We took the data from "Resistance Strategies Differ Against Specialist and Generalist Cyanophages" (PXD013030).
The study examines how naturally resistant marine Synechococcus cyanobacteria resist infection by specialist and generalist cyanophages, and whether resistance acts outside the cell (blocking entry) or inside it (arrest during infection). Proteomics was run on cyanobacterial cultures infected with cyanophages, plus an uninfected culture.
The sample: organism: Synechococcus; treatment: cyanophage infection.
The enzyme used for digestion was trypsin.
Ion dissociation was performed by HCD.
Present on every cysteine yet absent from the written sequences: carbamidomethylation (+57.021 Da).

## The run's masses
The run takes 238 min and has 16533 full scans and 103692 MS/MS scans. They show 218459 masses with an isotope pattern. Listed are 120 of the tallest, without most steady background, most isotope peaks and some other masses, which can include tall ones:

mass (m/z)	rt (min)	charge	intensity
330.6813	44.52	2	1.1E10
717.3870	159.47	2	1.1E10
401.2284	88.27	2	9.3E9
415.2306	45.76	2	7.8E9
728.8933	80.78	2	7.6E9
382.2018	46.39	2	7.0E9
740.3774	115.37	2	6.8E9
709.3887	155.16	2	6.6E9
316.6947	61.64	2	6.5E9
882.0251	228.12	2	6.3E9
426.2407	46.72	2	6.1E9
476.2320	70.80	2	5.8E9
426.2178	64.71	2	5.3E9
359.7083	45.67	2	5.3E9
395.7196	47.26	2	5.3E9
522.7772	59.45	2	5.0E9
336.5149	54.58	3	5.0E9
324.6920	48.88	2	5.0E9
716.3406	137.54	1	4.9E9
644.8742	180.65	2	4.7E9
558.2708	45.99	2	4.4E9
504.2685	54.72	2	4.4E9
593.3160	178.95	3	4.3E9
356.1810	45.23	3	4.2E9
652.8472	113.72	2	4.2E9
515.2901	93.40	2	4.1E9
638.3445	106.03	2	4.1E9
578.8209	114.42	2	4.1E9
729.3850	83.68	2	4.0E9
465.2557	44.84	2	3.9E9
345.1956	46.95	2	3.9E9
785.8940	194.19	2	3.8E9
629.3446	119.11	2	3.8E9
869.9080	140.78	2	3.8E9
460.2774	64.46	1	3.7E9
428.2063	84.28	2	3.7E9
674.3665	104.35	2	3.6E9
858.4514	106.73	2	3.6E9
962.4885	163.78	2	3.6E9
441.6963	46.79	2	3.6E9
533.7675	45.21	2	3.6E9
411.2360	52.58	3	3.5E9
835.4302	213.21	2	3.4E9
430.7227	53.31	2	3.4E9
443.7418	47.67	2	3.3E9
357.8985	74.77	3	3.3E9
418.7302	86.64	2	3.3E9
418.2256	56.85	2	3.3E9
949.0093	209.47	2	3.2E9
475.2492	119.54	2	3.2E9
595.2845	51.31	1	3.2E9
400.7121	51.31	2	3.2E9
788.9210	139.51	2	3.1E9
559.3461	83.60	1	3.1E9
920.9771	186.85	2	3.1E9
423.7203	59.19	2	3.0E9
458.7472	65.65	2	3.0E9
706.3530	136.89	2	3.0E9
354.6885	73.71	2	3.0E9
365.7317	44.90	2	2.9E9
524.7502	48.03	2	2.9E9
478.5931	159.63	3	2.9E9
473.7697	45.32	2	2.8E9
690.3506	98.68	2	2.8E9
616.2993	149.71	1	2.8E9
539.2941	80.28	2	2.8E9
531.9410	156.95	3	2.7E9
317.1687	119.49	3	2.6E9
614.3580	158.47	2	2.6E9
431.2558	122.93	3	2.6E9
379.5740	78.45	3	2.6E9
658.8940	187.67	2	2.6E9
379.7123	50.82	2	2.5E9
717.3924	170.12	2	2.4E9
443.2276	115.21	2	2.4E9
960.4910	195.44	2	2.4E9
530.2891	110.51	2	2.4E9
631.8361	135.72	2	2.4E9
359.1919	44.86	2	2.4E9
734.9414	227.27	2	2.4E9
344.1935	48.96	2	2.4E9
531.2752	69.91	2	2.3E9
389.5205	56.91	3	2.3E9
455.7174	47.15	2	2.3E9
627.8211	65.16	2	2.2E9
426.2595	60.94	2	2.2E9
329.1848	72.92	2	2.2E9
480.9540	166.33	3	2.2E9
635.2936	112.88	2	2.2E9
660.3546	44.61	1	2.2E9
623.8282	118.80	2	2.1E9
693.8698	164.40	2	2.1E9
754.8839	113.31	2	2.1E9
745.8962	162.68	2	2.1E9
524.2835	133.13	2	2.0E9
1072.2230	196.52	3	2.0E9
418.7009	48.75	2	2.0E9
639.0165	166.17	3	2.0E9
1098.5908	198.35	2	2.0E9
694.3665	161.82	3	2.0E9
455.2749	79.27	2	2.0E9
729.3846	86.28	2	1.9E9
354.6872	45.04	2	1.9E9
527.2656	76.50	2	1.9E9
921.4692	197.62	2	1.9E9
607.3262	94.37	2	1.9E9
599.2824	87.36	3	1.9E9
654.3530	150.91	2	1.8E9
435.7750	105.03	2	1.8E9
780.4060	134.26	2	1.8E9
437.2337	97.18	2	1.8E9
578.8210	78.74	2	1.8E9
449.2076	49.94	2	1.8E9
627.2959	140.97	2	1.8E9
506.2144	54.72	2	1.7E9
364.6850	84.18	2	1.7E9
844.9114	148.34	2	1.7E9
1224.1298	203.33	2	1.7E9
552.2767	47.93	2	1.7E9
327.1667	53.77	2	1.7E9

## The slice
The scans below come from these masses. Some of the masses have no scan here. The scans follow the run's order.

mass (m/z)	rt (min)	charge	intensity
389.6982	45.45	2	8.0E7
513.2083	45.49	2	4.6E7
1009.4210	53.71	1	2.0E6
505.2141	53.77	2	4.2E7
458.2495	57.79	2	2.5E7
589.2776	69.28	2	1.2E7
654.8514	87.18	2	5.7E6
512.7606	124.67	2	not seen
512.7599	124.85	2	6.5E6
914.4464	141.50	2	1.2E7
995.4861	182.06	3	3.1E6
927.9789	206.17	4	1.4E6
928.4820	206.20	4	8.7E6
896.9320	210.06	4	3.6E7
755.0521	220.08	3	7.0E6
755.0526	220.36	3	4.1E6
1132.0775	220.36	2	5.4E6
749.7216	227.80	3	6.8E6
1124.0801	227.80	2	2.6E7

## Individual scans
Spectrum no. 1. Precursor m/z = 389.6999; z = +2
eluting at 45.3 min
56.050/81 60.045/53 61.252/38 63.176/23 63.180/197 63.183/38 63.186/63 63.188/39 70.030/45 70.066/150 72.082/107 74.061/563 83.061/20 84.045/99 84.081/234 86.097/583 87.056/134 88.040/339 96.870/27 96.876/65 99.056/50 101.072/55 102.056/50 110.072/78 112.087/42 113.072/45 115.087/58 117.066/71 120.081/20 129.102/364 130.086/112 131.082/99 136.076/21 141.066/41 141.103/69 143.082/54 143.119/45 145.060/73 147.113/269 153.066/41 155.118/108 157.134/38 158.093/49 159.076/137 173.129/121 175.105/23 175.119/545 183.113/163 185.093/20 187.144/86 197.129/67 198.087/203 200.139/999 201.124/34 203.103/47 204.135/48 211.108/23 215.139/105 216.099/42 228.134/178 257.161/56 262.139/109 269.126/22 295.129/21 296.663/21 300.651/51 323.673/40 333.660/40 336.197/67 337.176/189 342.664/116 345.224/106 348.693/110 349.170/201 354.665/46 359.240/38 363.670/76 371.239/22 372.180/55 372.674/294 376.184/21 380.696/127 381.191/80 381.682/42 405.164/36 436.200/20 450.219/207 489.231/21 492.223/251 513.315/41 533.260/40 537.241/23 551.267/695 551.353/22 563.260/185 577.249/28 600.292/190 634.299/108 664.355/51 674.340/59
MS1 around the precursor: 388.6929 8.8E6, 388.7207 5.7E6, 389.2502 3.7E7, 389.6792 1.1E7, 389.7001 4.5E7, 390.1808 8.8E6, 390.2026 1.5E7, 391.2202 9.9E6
Explained peaks: 147.11 y1; 262.14 y2; 349.17 y3; 450.22 y4; 551.27 y5; 664.36 y6; 228.13 b2; 129.10 y1-H2O; 130.09 y1-NH3; 533.26 y5-H2O; 323.67 y6-H2O²⁺; 211.11 b2-NH3; 87.06 a1; 200.14 a2; 380.70 precursor-H2O²⁺; 381.19 precursor-NH3²⁺; 405.16 internal TTSD; 60.05 imm S; 74.06 imm T; 84.08 imm K-NH3; 86.10 imm L/I; 88.04 imm D
ID: NLTTSDK
Estimated confidence: 0.99

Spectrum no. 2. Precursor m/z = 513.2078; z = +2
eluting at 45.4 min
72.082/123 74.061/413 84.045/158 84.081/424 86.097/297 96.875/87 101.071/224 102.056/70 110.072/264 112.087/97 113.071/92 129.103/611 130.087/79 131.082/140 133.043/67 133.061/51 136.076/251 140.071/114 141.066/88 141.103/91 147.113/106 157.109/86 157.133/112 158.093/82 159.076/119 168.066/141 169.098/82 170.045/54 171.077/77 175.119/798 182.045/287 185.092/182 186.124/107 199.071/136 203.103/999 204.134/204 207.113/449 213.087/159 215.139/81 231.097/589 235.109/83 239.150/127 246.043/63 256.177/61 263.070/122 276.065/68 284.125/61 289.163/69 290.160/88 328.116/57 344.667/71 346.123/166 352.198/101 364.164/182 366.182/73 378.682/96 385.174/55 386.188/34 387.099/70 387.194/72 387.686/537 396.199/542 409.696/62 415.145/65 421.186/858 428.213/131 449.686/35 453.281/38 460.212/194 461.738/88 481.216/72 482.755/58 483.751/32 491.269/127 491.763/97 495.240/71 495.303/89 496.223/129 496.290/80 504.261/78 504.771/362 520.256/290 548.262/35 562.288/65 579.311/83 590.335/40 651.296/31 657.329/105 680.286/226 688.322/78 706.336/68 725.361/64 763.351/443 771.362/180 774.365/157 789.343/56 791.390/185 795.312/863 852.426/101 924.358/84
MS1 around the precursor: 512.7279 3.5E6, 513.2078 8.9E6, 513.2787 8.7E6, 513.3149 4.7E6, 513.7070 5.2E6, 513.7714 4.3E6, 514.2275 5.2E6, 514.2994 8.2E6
Explained peaks: 175.12 y1; 289.16 y2; 548.26 y4; 706.34 y6; 763.35 y7; 263.07 b2; 157.11 y1-H2O; 158.09 y1-NH3; 688.32 y6-H2O; 344.67 y6-H2O²⁺; 199.07 b2-CH4SO; 481.22 precursor-CH4SO²⁺; 72.08 imm V; 74.06 imm T; 112.09 imm R-NH3; 133.04 imm C(cam)
ID: DM[+15.9949]GGTCVNR
Estimated confidence: 0.90

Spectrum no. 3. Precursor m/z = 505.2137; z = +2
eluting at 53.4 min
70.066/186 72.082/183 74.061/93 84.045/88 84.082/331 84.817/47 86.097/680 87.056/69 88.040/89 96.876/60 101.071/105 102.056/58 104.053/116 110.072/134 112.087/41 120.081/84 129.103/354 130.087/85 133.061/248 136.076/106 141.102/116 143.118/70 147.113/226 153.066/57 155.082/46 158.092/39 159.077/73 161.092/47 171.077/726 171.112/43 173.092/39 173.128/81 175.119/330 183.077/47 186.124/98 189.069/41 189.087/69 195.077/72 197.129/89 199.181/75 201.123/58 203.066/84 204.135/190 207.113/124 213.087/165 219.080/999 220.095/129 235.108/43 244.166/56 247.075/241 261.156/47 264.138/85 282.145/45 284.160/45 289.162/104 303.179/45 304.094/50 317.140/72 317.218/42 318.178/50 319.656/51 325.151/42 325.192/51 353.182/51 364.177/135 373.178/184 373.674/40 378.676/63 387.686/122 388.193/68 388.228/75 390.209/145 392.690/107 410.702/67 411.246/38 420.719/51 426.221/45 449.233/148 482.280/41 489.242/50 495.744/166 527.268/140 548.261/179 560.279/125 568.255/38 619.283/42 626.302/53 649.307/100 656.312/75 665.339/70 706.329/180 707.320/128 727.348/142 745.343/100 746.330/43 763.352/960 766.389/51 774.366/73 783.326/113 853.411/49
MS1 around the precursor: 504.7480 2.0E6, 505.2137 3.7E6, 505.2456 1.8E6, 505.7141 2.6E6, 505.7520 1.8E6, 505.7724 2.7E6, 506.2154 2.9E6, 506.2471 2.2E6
Relative to scan 2, the neutral mass is about 15.99 Da lighter. Recurring here: that scan's y1, y2, y4, y6 and y7. Moved by the same mass: scan 2's b2 to 247.08.
Explained peaks: 175.12 y1; 289.16 y2; 388.23 y3; 548.26 y4; 649.31 y5; 706.33 y6; 763.35 y7; 247.08 b2; 304.09 b3; 158.09 y1-NH3; 745.34 y7-H2O; 746.33 y7-NH3; 373.18 y7-H2O²⁺; 88.04 a1; 219.08 a2; 72.08 imm V; 74.06 imm T; 87.06 imm N; 104.05 imm M; 112.09 imm R-NH3
ID: DMGGTCVNR
Estimated confidence: 0.99

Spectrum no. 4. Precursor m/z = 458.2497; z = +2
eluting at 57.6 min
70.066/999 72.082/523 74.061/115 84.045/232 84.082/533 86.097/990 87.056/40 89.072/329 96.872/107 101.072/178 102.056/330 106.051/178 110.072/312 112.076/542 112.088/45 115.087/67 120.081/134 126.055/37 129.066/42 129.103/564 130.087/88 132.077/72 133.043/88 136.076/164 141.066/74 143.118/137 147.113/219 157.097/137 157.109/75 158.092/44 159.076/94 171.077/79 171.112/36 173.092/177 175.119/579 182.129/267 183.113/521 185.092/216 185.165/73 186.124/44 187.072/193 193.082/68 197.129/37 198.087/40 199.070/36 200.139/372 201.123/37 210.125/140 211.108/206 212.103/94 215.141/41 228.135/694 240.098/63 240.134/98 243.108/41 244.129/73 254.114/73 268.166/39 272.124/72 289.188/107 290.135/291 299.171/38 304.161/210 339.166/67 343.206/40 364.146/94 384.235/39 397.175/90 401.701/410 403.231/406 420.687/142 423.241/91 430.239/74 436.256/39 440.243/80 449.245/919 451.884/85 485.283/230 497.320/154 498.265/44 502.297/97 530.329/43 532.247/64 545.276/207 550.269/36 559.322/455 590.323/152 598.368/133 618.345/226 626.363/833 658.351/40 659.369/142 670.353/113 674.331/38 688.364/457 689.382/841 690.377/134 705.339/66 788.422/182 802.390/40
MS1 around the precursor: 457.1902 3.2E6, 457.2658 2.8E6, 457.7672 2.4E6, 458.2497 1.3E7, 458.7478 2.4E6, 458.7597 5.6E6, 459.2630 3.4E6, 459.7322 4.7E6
Explained peaks: 175.12 y1; 304.16 y2; 403.23 y3; 502.30 y4; 559.32 y5; 688.36 y6; 228.14 b2; 157.11 y1-H2O; 158.09 y1-NH3; 670.35 y6-H2O; 210.13 b2-H2O; 211.11 b2-NH3; 339.17 b3-H2O; 397.18 b4-NH3; 101.07 a1; 200.14 a2; 449.25 precursor-H2O²⁺; 72.08 imm V; 84.05 imm E-H2O; 102.06 imm E; 112.09 imm R-NH3
ID: QVEGVVER
Estimated confidence: 0.99

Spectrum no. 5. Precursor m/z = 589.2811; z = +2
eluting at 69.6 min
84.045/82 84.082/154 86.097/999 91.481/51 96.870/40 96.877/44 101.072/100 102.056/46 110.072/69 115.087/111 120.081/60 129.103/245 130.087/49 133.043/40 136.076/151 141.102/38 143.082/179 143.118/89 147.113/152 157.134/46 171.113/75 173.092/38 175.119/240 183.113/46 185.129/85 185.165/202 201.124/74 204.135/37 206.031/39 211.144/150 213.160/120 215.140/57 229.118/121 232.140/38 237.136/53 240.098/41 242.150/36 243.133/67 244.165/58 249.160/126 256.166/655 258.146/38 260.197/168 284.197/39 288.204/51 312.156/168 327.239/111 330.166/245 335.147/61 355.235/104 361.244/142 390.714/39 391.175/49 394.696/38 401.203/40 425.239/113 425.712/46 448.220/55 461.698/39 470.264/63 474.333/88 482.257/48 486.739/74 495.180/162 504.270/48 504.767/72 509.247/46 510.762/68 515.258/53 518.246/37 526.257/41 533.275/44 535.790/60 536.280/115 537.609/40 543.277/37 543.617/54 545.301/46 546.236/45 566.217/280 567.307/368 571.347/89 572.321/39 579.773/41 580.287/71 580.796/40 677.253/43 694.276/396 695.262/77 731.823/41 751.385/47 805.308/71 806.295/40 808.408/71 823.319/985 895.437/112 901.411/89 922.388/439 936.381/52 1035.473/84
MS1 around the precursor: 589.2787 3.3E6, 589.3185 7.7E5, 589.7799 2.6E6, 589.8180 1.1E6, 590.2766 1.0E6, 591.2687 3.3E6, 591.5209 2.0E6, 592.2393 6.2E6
Explained peaks: 175.12 y1; 335.15 y2; 495.18 y3; 566.22 y4; 694.28 y5; 823.32 y6; 922.39 y7; 461.70 y7²⁺; 1035.47 y8; 143.08 b2; 256.17 b3; 355.24 b4; 677.25 y5-NH3; 805.31 y6-H2O; 806.30 y6-NH3; 115.09 a2; 327.24 a4; 157.13 internal AL-CO; 185.13 internal AL; 185.17 internal LV-CO; 201.12 internal VE-CO; 213.16 internal LV; 229.12 internal VE; 284.20 internal ALV; 470.26 internal LVEQ; 84.05 imm E-H2O; 86.10 imm L/I; 101.07 imm Q; 102.06 imm E; 133.04 imm C(cam)
ID: AALVEQACCR
Estimated confidence: 0.90

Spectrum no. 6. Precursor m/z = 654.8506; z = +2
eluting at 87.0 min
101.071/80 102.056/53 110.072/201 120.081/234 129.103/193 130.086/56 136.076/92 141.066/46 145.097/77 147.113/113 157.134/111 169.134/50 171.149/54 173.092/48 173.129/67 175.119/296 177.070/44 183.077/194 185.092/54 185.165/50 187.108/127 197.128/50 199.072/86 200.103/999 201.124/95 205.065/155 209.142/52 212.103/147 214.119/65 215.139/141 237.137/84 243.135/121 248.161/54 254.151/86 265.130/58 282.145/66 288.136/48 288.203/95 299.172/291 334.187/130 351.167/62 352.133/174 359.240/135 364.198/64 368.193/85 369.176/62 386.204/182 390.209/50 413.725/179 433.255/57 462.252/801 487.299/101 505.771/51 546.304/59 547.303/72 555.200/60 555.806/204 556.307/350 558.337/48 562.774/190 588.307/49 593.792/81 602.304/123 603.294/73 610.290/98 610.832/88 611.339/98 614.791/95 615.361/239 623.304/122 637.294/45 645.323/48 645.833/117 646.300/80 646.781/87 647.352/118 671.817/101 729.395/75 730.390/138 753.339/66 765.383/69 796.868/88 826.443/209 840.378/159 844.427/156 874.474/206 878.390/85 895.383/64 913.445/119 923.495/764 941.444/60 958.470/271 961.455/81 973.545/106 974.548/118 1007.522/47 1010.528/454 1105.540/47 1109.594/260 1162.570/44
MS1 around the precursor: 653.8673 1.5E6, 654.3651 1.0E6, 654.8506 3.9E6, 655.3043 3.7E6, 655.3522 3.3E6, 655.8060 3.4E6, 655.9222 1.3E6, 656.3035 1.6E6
Explained peaks: 175.12 y1; 390.21 y3; 729.40 y6; 826.44 y7; 413.73 y7²⁺; 923.50 y8; 462.25 y8²⁺; 1010.53 y9; 505.77 y9²⁺; 1109.59 y10; 200.10 b2; 299.17 b3; 386.20 b4; 183.08 b2-NH3; 282.15 b3-NH3; 368.19 b4-H2O; 369.18 b4-NH3; 101.07 imm Q; 102.06 imm E
ID: AQVSPPPLESQR
Estimated confidence: 0.99

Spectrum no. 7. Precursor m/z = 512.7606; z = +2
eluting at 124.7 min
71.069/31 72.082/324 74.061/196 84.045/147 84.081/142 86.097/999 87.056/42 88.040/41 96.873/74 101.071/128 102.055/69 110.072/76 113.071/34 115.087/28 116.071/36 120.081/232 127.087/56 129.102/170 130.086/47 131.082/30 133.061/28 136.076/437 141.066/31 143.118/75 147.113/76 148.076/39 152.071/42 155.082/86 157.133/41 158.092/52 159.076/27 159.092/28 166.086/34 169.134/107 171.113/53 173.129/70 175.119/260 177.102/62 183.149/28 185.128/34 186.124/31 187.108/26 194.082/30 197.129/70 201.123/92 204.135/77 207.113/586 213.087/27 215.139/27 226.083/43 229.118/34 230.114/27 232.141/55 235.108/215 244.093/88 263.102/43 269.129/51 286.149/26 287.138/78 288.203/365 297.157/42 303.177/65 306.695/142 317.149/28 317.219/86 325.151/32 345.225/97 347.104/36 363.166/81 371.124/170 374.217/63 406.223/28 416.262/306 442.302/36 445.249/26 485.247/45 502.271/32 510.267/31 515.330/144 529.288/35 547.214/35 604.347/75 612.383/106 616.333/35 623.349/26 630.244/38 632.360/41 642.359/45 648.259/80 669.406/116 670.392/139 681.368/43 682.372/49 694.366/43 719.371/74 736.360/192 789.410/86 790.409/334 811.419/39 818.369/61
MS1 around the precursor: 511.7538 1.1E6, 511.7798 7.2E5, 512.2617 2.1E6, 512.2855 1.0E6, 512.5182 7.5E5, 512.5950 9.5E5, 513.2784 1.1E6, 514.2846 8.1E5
Explained peaks: 147.11 y1; 317.22 y3; 604.35 y5; 719.37 y6; 790.41 y7; 235.11 b2; 129.10 y1-H2O; 130.09 y1-NH3; 207.11 a2; 74.06 imm T; 84.08 imm K-NH3; 86.10 imm L/I; 88.04 imm D; 136.08 imm Y; 159.09 imm W
ID: AYADTWGLK
Estimated confidence: 0.90
Other possibilities: AYADTWLGK (confidence 0.05)
The order of two neighbouring residues is in doubt.

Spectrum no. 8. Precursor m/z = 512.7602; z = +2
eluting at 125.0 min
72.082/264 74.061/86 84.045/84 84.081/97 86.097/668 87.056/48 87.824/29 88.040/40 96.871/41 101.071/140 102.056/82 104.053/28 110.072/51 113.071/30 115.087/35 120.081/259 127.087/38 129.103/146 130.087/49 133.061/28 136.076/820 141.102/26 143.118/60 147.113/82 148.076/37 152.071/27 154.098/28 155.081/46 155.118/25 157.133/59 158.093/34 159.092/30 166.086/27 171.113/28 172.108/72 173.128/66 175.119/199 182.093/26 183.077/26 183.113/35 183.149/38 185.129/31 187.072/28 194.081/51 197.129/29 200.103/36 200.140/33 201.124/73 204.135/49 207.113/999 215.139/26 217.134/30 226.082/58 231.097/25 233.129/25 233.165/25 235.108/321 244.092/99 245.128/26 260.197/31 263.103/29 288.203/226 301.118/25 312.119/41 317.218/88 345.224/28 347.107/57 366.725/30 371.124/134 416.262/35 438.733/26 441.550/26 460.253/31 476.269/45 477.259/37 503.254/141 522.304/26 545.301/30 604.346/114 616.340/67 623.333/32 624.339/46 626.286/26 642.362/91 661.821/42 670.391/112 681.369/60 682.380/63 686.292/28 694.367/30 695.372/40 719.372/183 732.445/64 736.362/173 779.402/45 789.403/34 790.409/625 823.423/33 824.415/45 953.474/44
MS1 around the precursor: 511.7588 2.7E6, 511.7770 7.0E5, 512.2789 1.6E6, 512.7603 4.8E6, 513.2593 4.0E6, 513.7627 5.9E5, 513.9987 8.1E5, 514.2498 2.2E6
The same precursor as scan 7 and at about the same time. Shared peaks include that scan's b2, y1, y3, y5, y6 and y7.
Explained peaks: 147.11 y1; 260.20 y2; 317.22 y3; 604.35 y5; 719.37 y6; 790.41 y7; 953.47 y8; 235.11 b2; 129.10 y1-H2O; 130.09 y1-NH3; 207.11 a2; 143.12 internal GL-CO; 171.11 internal GL; 187.07 internal AD; 74.06 imm T; 84.08 imm K-NH3; 86.10 imm L/I; 88.04 imm D; 136.08 imm Y; 159.09 imm W
ID: AYADTWGLK
Estimated confidence: 0.99

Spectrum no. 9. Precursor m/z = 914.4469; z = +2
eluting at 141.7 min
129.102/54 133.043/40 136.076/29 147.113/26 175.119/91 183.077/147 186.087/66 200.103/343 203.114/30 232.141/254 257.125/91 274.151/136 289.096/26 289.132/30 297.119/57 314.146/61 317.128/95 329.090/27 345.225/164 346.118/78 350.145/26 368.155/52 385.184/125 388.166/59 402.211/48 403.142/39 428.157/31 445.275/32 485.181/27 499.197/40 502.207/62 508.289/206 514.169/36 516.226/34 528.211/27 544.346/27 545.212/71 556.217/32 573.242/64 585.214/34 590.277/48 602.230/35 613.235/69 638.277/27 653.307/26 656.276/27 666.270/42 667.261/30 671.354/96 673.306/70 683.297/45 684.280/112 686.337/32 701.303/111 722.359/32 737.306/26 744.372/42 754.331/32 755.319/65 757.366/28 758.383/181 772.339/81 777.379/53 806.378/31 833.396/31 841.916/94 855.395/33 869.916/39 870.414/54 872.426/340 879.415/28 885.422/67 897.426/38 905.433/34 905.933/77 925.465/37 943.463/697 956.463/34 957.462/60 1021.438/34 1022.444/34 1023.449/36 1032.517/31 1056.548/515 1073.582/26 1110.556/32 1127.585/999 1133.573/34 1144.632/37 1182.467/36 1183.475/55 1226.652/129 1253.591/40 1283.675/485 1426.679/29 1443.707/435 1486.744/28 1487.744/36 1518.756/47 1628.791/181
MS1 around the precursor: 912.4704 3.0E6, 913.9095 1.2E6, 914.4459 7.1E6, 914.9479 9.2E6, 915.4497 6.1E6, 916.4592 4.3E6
Explained peaks: 175.12 y1; 232.14 y2; 345.23 y3; 508.29 y4; 671.35 y5; 758.38 y6; 872.43 y7; 943.46 y8; 1056.55 y9; 1127.59 y10; 1226.65 y11; 1283.68 y12; 1443.71 y13; 722.36 y13²⁺; 1628.79 y15; 200.10 b2; 257.13 b3; 385.18 b4; 545.21 b5; 602.23 b6; 701.30 b7; 772.34 b8; 885.42 b9; 956.46 b10; 855.40 y7-NH3; 1110.56 y10-NH3; 1426.68 y13-NH3; 777.38 y14-H2O²⁺; 806.38 y15-NH3²⁺; 869.92 y16-H2O²⁺; 870.41 y16-NH3²⁺; 183.08 b2-NH3; 368.16 b4-NH3; 585.21 b6-NH3; 683.30 b7-H2O; 684.28 b7-NH3; 754.33 b8-H2O; 755.32 b8-NH3; 673.31 a7; 905.43 precursor-H2O²⁺; 905.93 precursor-NH3²⁺; 186.09 internal QG; 289.10 internal QC; 314.15 internal QGQ; 317.13 internal CGV; 346.12 internal GQC; 388.17 internal CGVA; 403.14 internal GQCG; 528.21 internal NSYY; 133.04 imm C(cam); 136.08 imm Y
ID: AQGQCGVALANSYYLGR
Estimated confidence: 0.99

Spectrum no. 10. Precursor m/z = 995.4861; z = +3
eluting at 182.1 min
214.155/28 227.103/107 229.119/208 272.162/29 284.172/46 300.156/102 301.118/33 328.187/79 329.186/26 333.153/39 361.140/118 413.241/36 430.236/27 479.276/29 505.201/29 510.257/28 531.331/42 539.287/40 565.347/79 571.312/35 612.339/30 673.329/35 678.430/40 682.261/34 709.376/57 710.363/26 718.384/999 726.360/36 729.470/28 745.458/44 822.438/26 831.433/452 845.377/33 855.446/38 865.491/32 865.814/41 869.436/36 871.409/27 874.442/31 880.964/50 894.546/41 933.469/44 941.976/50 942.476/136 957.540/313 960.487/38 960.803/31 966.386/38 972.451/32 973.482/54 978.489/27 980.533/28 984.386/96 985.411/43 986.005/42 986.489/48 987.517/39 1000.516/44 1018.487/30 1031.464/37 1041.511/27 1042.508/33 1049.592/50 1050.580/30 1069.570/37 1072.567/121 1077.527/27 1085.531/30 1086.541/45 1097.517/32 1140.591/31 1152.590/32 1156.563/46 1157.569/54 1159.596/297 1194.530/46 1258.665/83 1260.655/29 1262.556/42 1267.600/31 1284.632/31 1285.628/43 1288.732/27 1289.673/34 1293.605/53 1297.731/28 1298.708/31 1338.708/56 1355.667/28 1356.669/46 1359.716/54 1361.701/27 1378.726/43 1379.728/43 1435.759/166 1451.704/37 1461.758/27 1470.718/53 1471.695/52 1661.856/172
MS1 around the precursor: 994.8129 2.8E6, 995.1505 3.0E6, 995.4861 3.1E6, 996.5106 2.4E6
Explained peaks: 531.33 y5; 745.46 y7; 957.54 y9; 479.28 y9²⁺; 1072.57 y10; 1159.60 y11; 1258.67 y12; 1359.72 y13; 984.39 b10; 1194.53 b12; 1293.61 b13; 966.39 b10-H2O; 973.48 precursor-CH4SO³⁺; 539.29 internal PLVND
ID: MM[+15.9949]GFQASGSAPLVNDTTVSDPDTIATAIR picked at isotope +2
Estimated confidence: 0.40
Other possibilities: M[+15.9949]MGFQASGSAPLVNDTTVSDPDTIATAIR picked at isotope +2 (confidence 0.35); M[+15.9949]MGFQASGSAPLVN[+0.9840]DTTVSDPDTIATAIR picked at isotope +1 (confidence 0.15)

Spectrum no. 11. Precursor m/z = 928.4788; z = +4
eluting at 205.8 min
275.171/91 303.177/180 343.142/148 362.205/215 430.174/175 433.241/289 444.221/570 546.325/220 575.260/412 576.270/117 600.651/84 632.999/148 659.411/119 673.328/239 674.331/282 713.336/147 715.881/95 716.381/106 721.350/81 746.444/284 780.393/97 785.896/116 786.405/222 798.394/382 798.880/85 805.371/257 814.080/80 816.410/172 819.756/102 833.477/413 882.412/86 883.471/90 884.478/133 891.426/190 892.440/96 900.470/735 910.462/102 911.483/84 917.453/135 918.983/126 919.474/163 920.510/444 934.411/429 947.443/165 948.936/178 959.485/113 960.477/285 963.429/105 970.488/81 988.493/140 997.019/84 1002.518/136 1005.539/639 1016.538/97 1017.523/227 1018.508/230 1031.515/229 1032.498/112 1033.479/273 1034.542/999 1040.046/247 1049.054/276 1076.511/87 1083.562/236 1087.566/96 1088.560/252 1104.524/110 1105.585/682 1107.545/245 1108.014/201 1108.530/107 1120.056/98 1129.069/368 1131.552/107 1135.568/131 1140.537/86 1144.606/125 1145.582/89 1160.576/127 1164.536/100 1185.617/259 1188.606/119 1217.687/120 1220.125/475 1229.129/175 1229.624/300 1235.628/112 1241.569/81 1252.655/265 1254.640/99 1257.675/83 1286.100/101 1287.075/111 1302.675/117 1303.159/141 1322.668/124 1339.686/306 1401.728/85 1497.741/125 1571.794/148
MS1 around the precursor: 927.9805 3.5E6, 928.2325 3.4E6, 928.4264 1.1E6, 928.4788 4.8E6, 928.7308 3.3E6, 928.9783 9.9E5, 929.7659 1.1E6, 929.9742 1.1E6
Explained peaks: 275.17 y3; 362.21 y4; 433.24 y5; 546.33 y6; 659.41 y7; 746.44 y8; 833.48 y9; 920.51 y10; 1034.54 y11; 1105.59 y12; 1252.66 y13; 1339.69 y14; 798.39 b8; 900.47 b17²⁺; 600.65 b17³⁺; 633.00 b18³⁺; 1005.54 b19²⁺; 1049.05 b20²⁺; 1129.07 b21²⁺; 1185.62 b22²⁺; 1229.13 b23²⁺; 819.76 b23³⁺; 1302.68 b24²⁺; 959.49 b27³⁺; 988.49 b28³⁺; 1016.54 y11-H2O; 1017.52 y11-NH3; 1087.57 y12-H2O; 1088.56 y12-NH3; 1235.63 y13-NH3; 1322.67 y14-NH3; 780.39 b8-H2O; 997.02 b19-NH3²⁺; 1040.05 b20-H2O²⁺; 1120.06 b21-H2O²⁺; 1220.13 b23-H2O²⁺; 1229.62 b23²⁺ isotope
ID: DKGPEGTIPGQLILHNEPISCLSFANSSSLLASGAK picked at isotope +2
Estimated confidence: 0.99

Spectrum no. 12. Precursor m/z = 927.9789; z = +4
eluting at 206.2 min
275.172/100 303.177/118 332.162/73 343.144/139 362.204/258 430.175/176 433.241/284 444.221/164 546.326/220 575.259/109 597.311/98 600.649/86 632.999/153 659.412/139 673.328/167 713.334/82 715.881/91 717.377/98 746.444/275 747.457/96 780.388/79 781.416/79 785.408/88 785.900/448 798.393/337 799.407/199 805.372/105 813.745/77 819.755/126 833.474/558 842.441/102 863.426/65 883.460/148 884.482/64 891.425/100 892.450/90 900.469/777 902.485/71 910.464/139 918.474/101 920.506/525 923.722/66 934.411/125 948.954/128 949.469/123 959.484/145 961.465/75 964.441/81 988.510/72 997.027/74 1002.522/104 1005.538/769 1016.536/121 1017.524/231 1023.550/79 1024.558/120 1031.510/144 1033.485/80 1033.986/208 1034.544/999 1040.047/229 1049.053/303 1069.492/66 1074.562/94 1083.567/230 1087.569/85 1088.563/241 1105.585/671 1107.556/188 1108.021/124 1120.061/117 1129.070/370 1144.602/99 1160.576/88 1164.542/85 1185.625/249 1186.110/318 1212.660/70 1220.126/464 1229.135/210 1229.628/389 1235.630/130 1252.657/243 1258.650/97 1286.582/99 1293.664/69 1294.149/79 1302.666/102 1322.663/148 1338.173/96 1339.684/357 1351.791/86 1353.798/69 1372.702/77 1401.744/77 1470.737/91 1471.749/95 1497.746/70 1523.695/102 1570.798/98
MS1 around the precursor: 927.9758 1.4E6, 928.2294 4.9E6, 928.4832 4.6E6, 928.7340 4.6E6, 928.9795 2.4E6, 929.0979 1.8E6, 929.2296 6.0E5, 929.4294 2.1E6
Explained peaks: 275.17 y3; 362.20 y4; 433.24 y5; 546.33 y6; 659.41 y7; 746.44 y8; 833.47 y9; 920.51 y10; 1034.54 y11; 1105.59 y12; 1252.66 y13; 1339.68 y14; 1258.65 y24²⁺; 798.39 b8; 597.31 b12²⁺; 900.47 b17²⁺; 600.65 b17³⁺; 633.00 b18³⁺; 1005.54 b19²⁺; 1049.05 b20²⁺; 1129.07 b21²⁺; 1185.63 b22²⁺; 1229.14 b23²⁺; 819.76 b23³⁺; 1302.67 b24²⁺; 1338.17 b25²⁺; 892.45 b25³⁺; 959.48 b27³⁺; 902.49 y10-H2O; 1016.54 y11-H2O; 1017.52 y11-NH3; 1087.57 y12-H2O; 1088.56 y12-NH3; 1235.63 y13-NH3; 1322.66 y14-NH3; 780.39 b8-H2O; 997.03 b19-NH3²⁺; 1040.05 b20-H2O²⁺; 1120.06 b21-H2O²⁺; 1220.13 b23-H2O²⁺; 1293.66 b24-H2O²⁺; 1294.15 b24-NH3²⁺; 923.72 precursor-NH3⁴⁺; 1229.63 b23²⁺ isotope
ID: DKGPEGTIPGQLILHNEPISCLSFANSSSLLASGAK
Estimated confidence: 0.99

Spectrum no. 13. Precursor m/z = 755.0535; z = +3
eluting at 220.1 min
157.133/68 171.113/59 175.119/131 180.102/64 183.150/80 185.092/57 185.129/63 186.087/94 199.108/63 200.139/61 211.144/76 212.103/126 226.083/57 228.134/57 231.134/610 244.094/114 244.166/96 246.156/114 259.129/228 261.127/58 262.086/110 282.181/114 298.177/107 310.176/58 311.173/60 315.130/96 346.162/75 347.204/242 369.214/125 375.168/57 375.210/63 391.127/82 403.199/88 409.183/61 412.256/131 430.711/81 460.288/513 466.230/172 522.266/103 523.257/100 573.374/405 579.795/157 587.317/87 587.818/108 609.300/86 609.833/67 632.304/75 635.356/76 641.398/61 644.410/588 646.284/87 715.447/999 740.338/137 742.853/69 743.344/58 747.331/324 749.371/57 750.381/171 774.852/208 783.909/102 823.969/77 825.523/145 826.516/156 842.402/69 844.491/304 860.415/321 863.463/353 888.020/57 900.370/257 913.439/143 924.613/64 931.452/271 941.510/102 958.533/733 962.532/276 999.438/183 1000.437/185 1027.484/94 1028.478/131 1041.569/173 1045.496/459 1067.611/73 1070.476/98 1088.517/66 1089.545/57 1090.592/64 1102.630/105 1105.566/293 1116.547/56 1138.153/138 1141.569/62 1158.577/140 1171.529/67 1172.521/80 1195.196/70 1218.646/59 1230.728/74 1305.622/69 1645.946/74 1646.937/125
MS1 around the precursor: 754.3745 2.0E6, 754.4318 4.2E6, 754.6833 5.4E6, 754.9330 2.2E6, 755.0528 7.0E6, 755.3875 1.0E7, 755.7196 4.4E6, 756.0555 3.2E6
Explained peaks: 175.12 y1; 246.16 y2; 347.20 y3; 460.29 y4; 573.37 y5; 644.41 y6; 715.45 y7; 844.49 y8; 958.53 y9; 1105.57 y10; 1218.65 y11; 609.83 y11²⁺; 199.11 b2; 403.20 b4; 632.30 b7; 747.33 b8; 860.42 b9; 931.45 b10; 1045.50 b11; 1158.58 b12; 1305.62 b13; 941.51 y9-NH3; 1041.57 y10-CH4SO; 842.40 b9-H2O; 913.44 b10-H2O; 1027.48 b11-H2O; 1028.48 b11-NH3; 171.11 a2; 228.13 a3; 749.37 precursor-NH3³⁺; 157.13 internal LA-CO; 185.13 internal LA; 186.09 internal AN; 226.08 internal NE-H2O; 244.09 internal NE; 261.13 internal LM[+15.9949]; 262.09 internal M[+15.9949]N; 315.13 internal NEA; 375.17 internal NLM[+15.9949]; 391.13 internal M[+15.9949]NE; 412.26 internal LANL
ID: TPGFTGADLANLM[+15.9949]NEAAILTAR
Estimated confidence: 0.99

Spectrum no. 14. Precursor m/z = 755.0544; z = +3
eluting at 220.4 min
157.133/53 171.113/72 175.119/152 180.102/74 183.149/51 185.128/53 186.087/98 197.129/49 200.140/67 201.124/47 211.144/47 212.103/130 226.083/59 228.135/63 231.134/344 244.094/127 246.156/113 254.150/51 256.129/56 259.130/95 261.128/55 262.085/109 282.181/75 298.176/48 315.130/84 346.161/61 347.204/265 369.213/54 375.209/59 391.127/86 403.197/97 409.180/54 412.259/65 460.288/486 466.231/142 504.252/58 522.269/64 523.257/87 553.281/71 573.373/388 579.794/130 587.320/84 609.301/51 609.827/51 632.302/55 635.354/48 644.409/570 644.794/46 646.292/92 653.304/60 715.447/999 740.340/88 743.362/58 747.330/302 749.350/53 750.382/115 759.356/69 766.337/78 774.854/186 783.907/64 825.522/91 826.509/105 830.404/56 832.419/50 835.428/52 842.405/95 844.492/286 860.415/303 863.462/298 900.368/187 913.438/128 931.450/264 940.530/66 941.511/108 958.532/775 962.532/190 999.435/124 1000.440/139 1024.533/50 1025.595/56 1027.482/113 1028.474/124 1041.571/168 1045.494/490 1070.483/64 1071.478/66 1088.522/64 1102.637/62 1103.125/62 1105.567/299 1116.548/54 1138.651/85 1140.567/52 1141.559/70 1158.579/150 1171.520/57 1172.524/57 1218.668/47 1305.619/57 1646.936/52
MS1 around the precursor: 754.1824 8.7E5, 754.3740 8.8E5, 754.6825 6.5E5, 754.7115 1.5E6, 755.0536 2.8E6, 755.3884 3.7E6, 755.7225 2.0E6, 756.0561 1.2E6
Same precursor as scan 13 and at about the same time. The peaks in common include that scan's y4, y5, y6, y7, y8, y9, y10 and y11²⁺.
Explained peaks: 175.12 y1; 246.16 y2; 347.20 y3; 460.29 y4; 573.37 y5; 644.41 y6; 715.45 y7; 844.49 y8; 958.53 y9; 1105.57 y10; 609.83 y11²⁺; 256.13 b3; 403.20 b4; 632.30 b7; 747.33 b8; 860.42 b9; 931.45 b10; 1045.49 b11; 1158.58 b12; 1305.62 b13; 940.53 y9-H2O; 941.51 y9-NH3; 1041.57 y10-CH4SO; 842.41 b9-H2O; 913.44 b10-H2O; 1027.48 b11-H2O; 1028.47 b11-NH3; 1140.57 b12-H2O; 1141.56 b12-NH3; 171.11 a2; 228.14 a3; 832.42 a9; 157.13 internal LA-CO; 185.13 internal LA; 186.09 internal AN; 226.08 internal NE-H2O; 244.09 internal NE; 261.13 internal LM[+15.9949]; 262.09 internal M[+15.9949]N; 315.13 internal NEA; 391.13 internal M[+15.9949]NE; 412.26 internal LANL
ID: TPGFTGADLANLM[+15.9949]NEAAILTAR
Estimated confidence: 0.99

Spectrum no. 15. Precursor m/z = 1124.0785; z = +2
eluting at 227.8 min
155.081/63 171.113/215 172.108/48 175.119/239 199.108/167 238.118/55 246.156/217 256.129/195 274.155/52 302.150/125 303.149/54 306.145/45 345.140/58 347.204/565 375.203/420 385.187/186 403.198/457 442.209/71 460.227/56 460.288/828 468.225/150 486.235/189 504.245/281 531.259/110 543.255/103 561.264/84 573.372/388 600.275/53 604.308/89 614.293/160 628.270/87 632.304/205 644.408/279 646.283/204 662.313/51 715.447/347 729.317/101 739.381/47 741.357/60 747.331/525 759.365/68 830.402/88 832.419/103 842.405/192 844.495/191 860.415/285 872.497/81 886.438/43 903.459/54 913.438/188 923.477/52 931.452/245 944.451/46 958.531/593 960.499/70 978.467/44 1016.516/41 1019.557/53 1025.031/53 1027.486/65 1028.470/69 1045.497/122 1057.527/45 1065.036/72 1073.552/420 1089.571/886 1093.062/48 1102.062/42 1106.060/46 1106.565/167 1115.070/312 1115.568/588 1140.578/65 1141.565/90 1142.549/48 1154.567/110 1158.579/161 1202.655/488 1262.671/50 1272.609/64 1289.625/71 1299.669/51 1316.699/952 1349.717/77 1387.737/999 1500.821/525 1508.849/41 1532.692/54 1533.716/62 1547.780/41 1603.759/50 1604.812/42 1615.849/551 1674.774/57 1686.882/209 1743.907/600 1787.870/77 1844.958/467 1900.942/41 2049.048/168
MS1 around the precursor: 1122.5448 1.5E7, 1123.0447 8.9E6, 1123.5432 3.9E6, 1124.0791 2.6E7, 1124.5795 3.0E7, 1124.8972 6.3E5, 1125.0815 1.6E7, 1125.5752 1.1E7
Compared with scan 13, this peptide measures about 16.00 Da lighter. Recurring here: that scan's y2, y3, y4, y5, y6, y7, y8 and y9. Shifted by that mass: that scan's b13 to 1289.63, y10 to 1089.57, y11 to 1202.66.
Explained peaks: 175.12 y1; 246.16 y2; 347.20 y3; 460.29 y4; 573.37 y5; 644.41 y6; 715.45 y7; 844.50 y8; 958.53 y9; 1089.57 y10; 1202.66 y11; 1316.70 y12; 1387.74 y13; 1500.82 y14; 1615.85 y15; 1686.88 y16; 1743.91 y17; 1844.96 y18; 2049.05 y20; 1025.03 y20²⁺; 1073.55 y21²⁺; 199.11 b2; 256.13 b3; 403.20 b4; 504.25 b5; 561.26 b6; 632.30 b7; 747.33 b8; 860.42 b9; 931.45 b10; 1045.50 b11; 1158.58 b12; 1289.63 b13; 1532.69 b15; 1674.77 b17; 1787.87 b18; 1900.94 b19; 1299.67 y12-NH3; 1016.52 y20-NH3²⁺; 1065.04 y21-NH3²⁺; 238.12 b3-H2O; 385.19 b4-H2O; 486.24 b5-H2O; 543.26 b6-H2O; 614.29 b7-H2O; 729.32 b8-H2O; 842.41 b9-H2O; 913.44 b10-H2O; 1027.49 b11-H2O; 1028.47 b11-NH3; 1140.58 b12-H2O; 171.11 a2; 375.20 a4; 604.31 a7; 832.42 a9; 903.46 a10; 1115.07 precursor-H2O²⁺; 1115.57 precursor-NH3²⁺; 155.08 internal PG; 302.15 internal PGF; 306.15 internal GFT; 345.14 internal TGAD; 531.26 internal PGFTGA
ID: TPGFTGADLANLMNEAAILTAR
Estimated confidence: 0.99

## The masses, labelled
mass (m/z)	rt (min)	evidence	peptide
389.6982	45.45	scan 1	NLTTSDK
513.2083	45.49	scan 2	DM[+15.9949]GGTCVNR
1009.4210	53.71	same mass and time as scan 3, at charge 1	DMGGTCVNR
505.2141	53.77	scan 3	DMGGTCVNR
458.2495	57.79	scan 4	QVEGVVER
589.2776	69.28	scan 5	AALVEQACCR
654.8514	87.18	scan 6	AQVSPPPLESQR
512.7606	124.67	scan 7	AYADTWGLK
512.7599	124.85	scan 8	AYADTWGLK
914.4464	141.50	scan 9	AQGQCGVALANSYYLGR
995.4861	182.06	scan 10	MM[+15.9949]GFQASGSAPLVNDTTVSDPDTIATAIR picked at isotope +2 (modification uncertain)
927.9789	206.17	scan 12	DKGPEGTIPGQLILHNEPISCLSFANSSSLLASGAK
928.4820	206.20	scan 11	DKGPEGTIPGQLILHNEPISCLSFANSSSLLASGAK picked at isotope +2
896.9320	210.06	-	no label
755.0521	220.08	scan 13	TPGFTGADLANLM[+15.9949]NEAAILTAR
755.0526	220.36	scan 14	TPGFTGADLANLM[+15.9949]NEAAILTAR
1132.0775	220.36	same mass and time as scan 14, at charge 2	TPGFTGADLANLM[+15.9949]NEAAILTAR
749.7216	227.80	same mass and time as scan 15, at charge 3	TPGFTGADLANLMNEAAILTAR
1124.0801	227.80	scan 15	TPGFTGADLANLMNEAAILTAR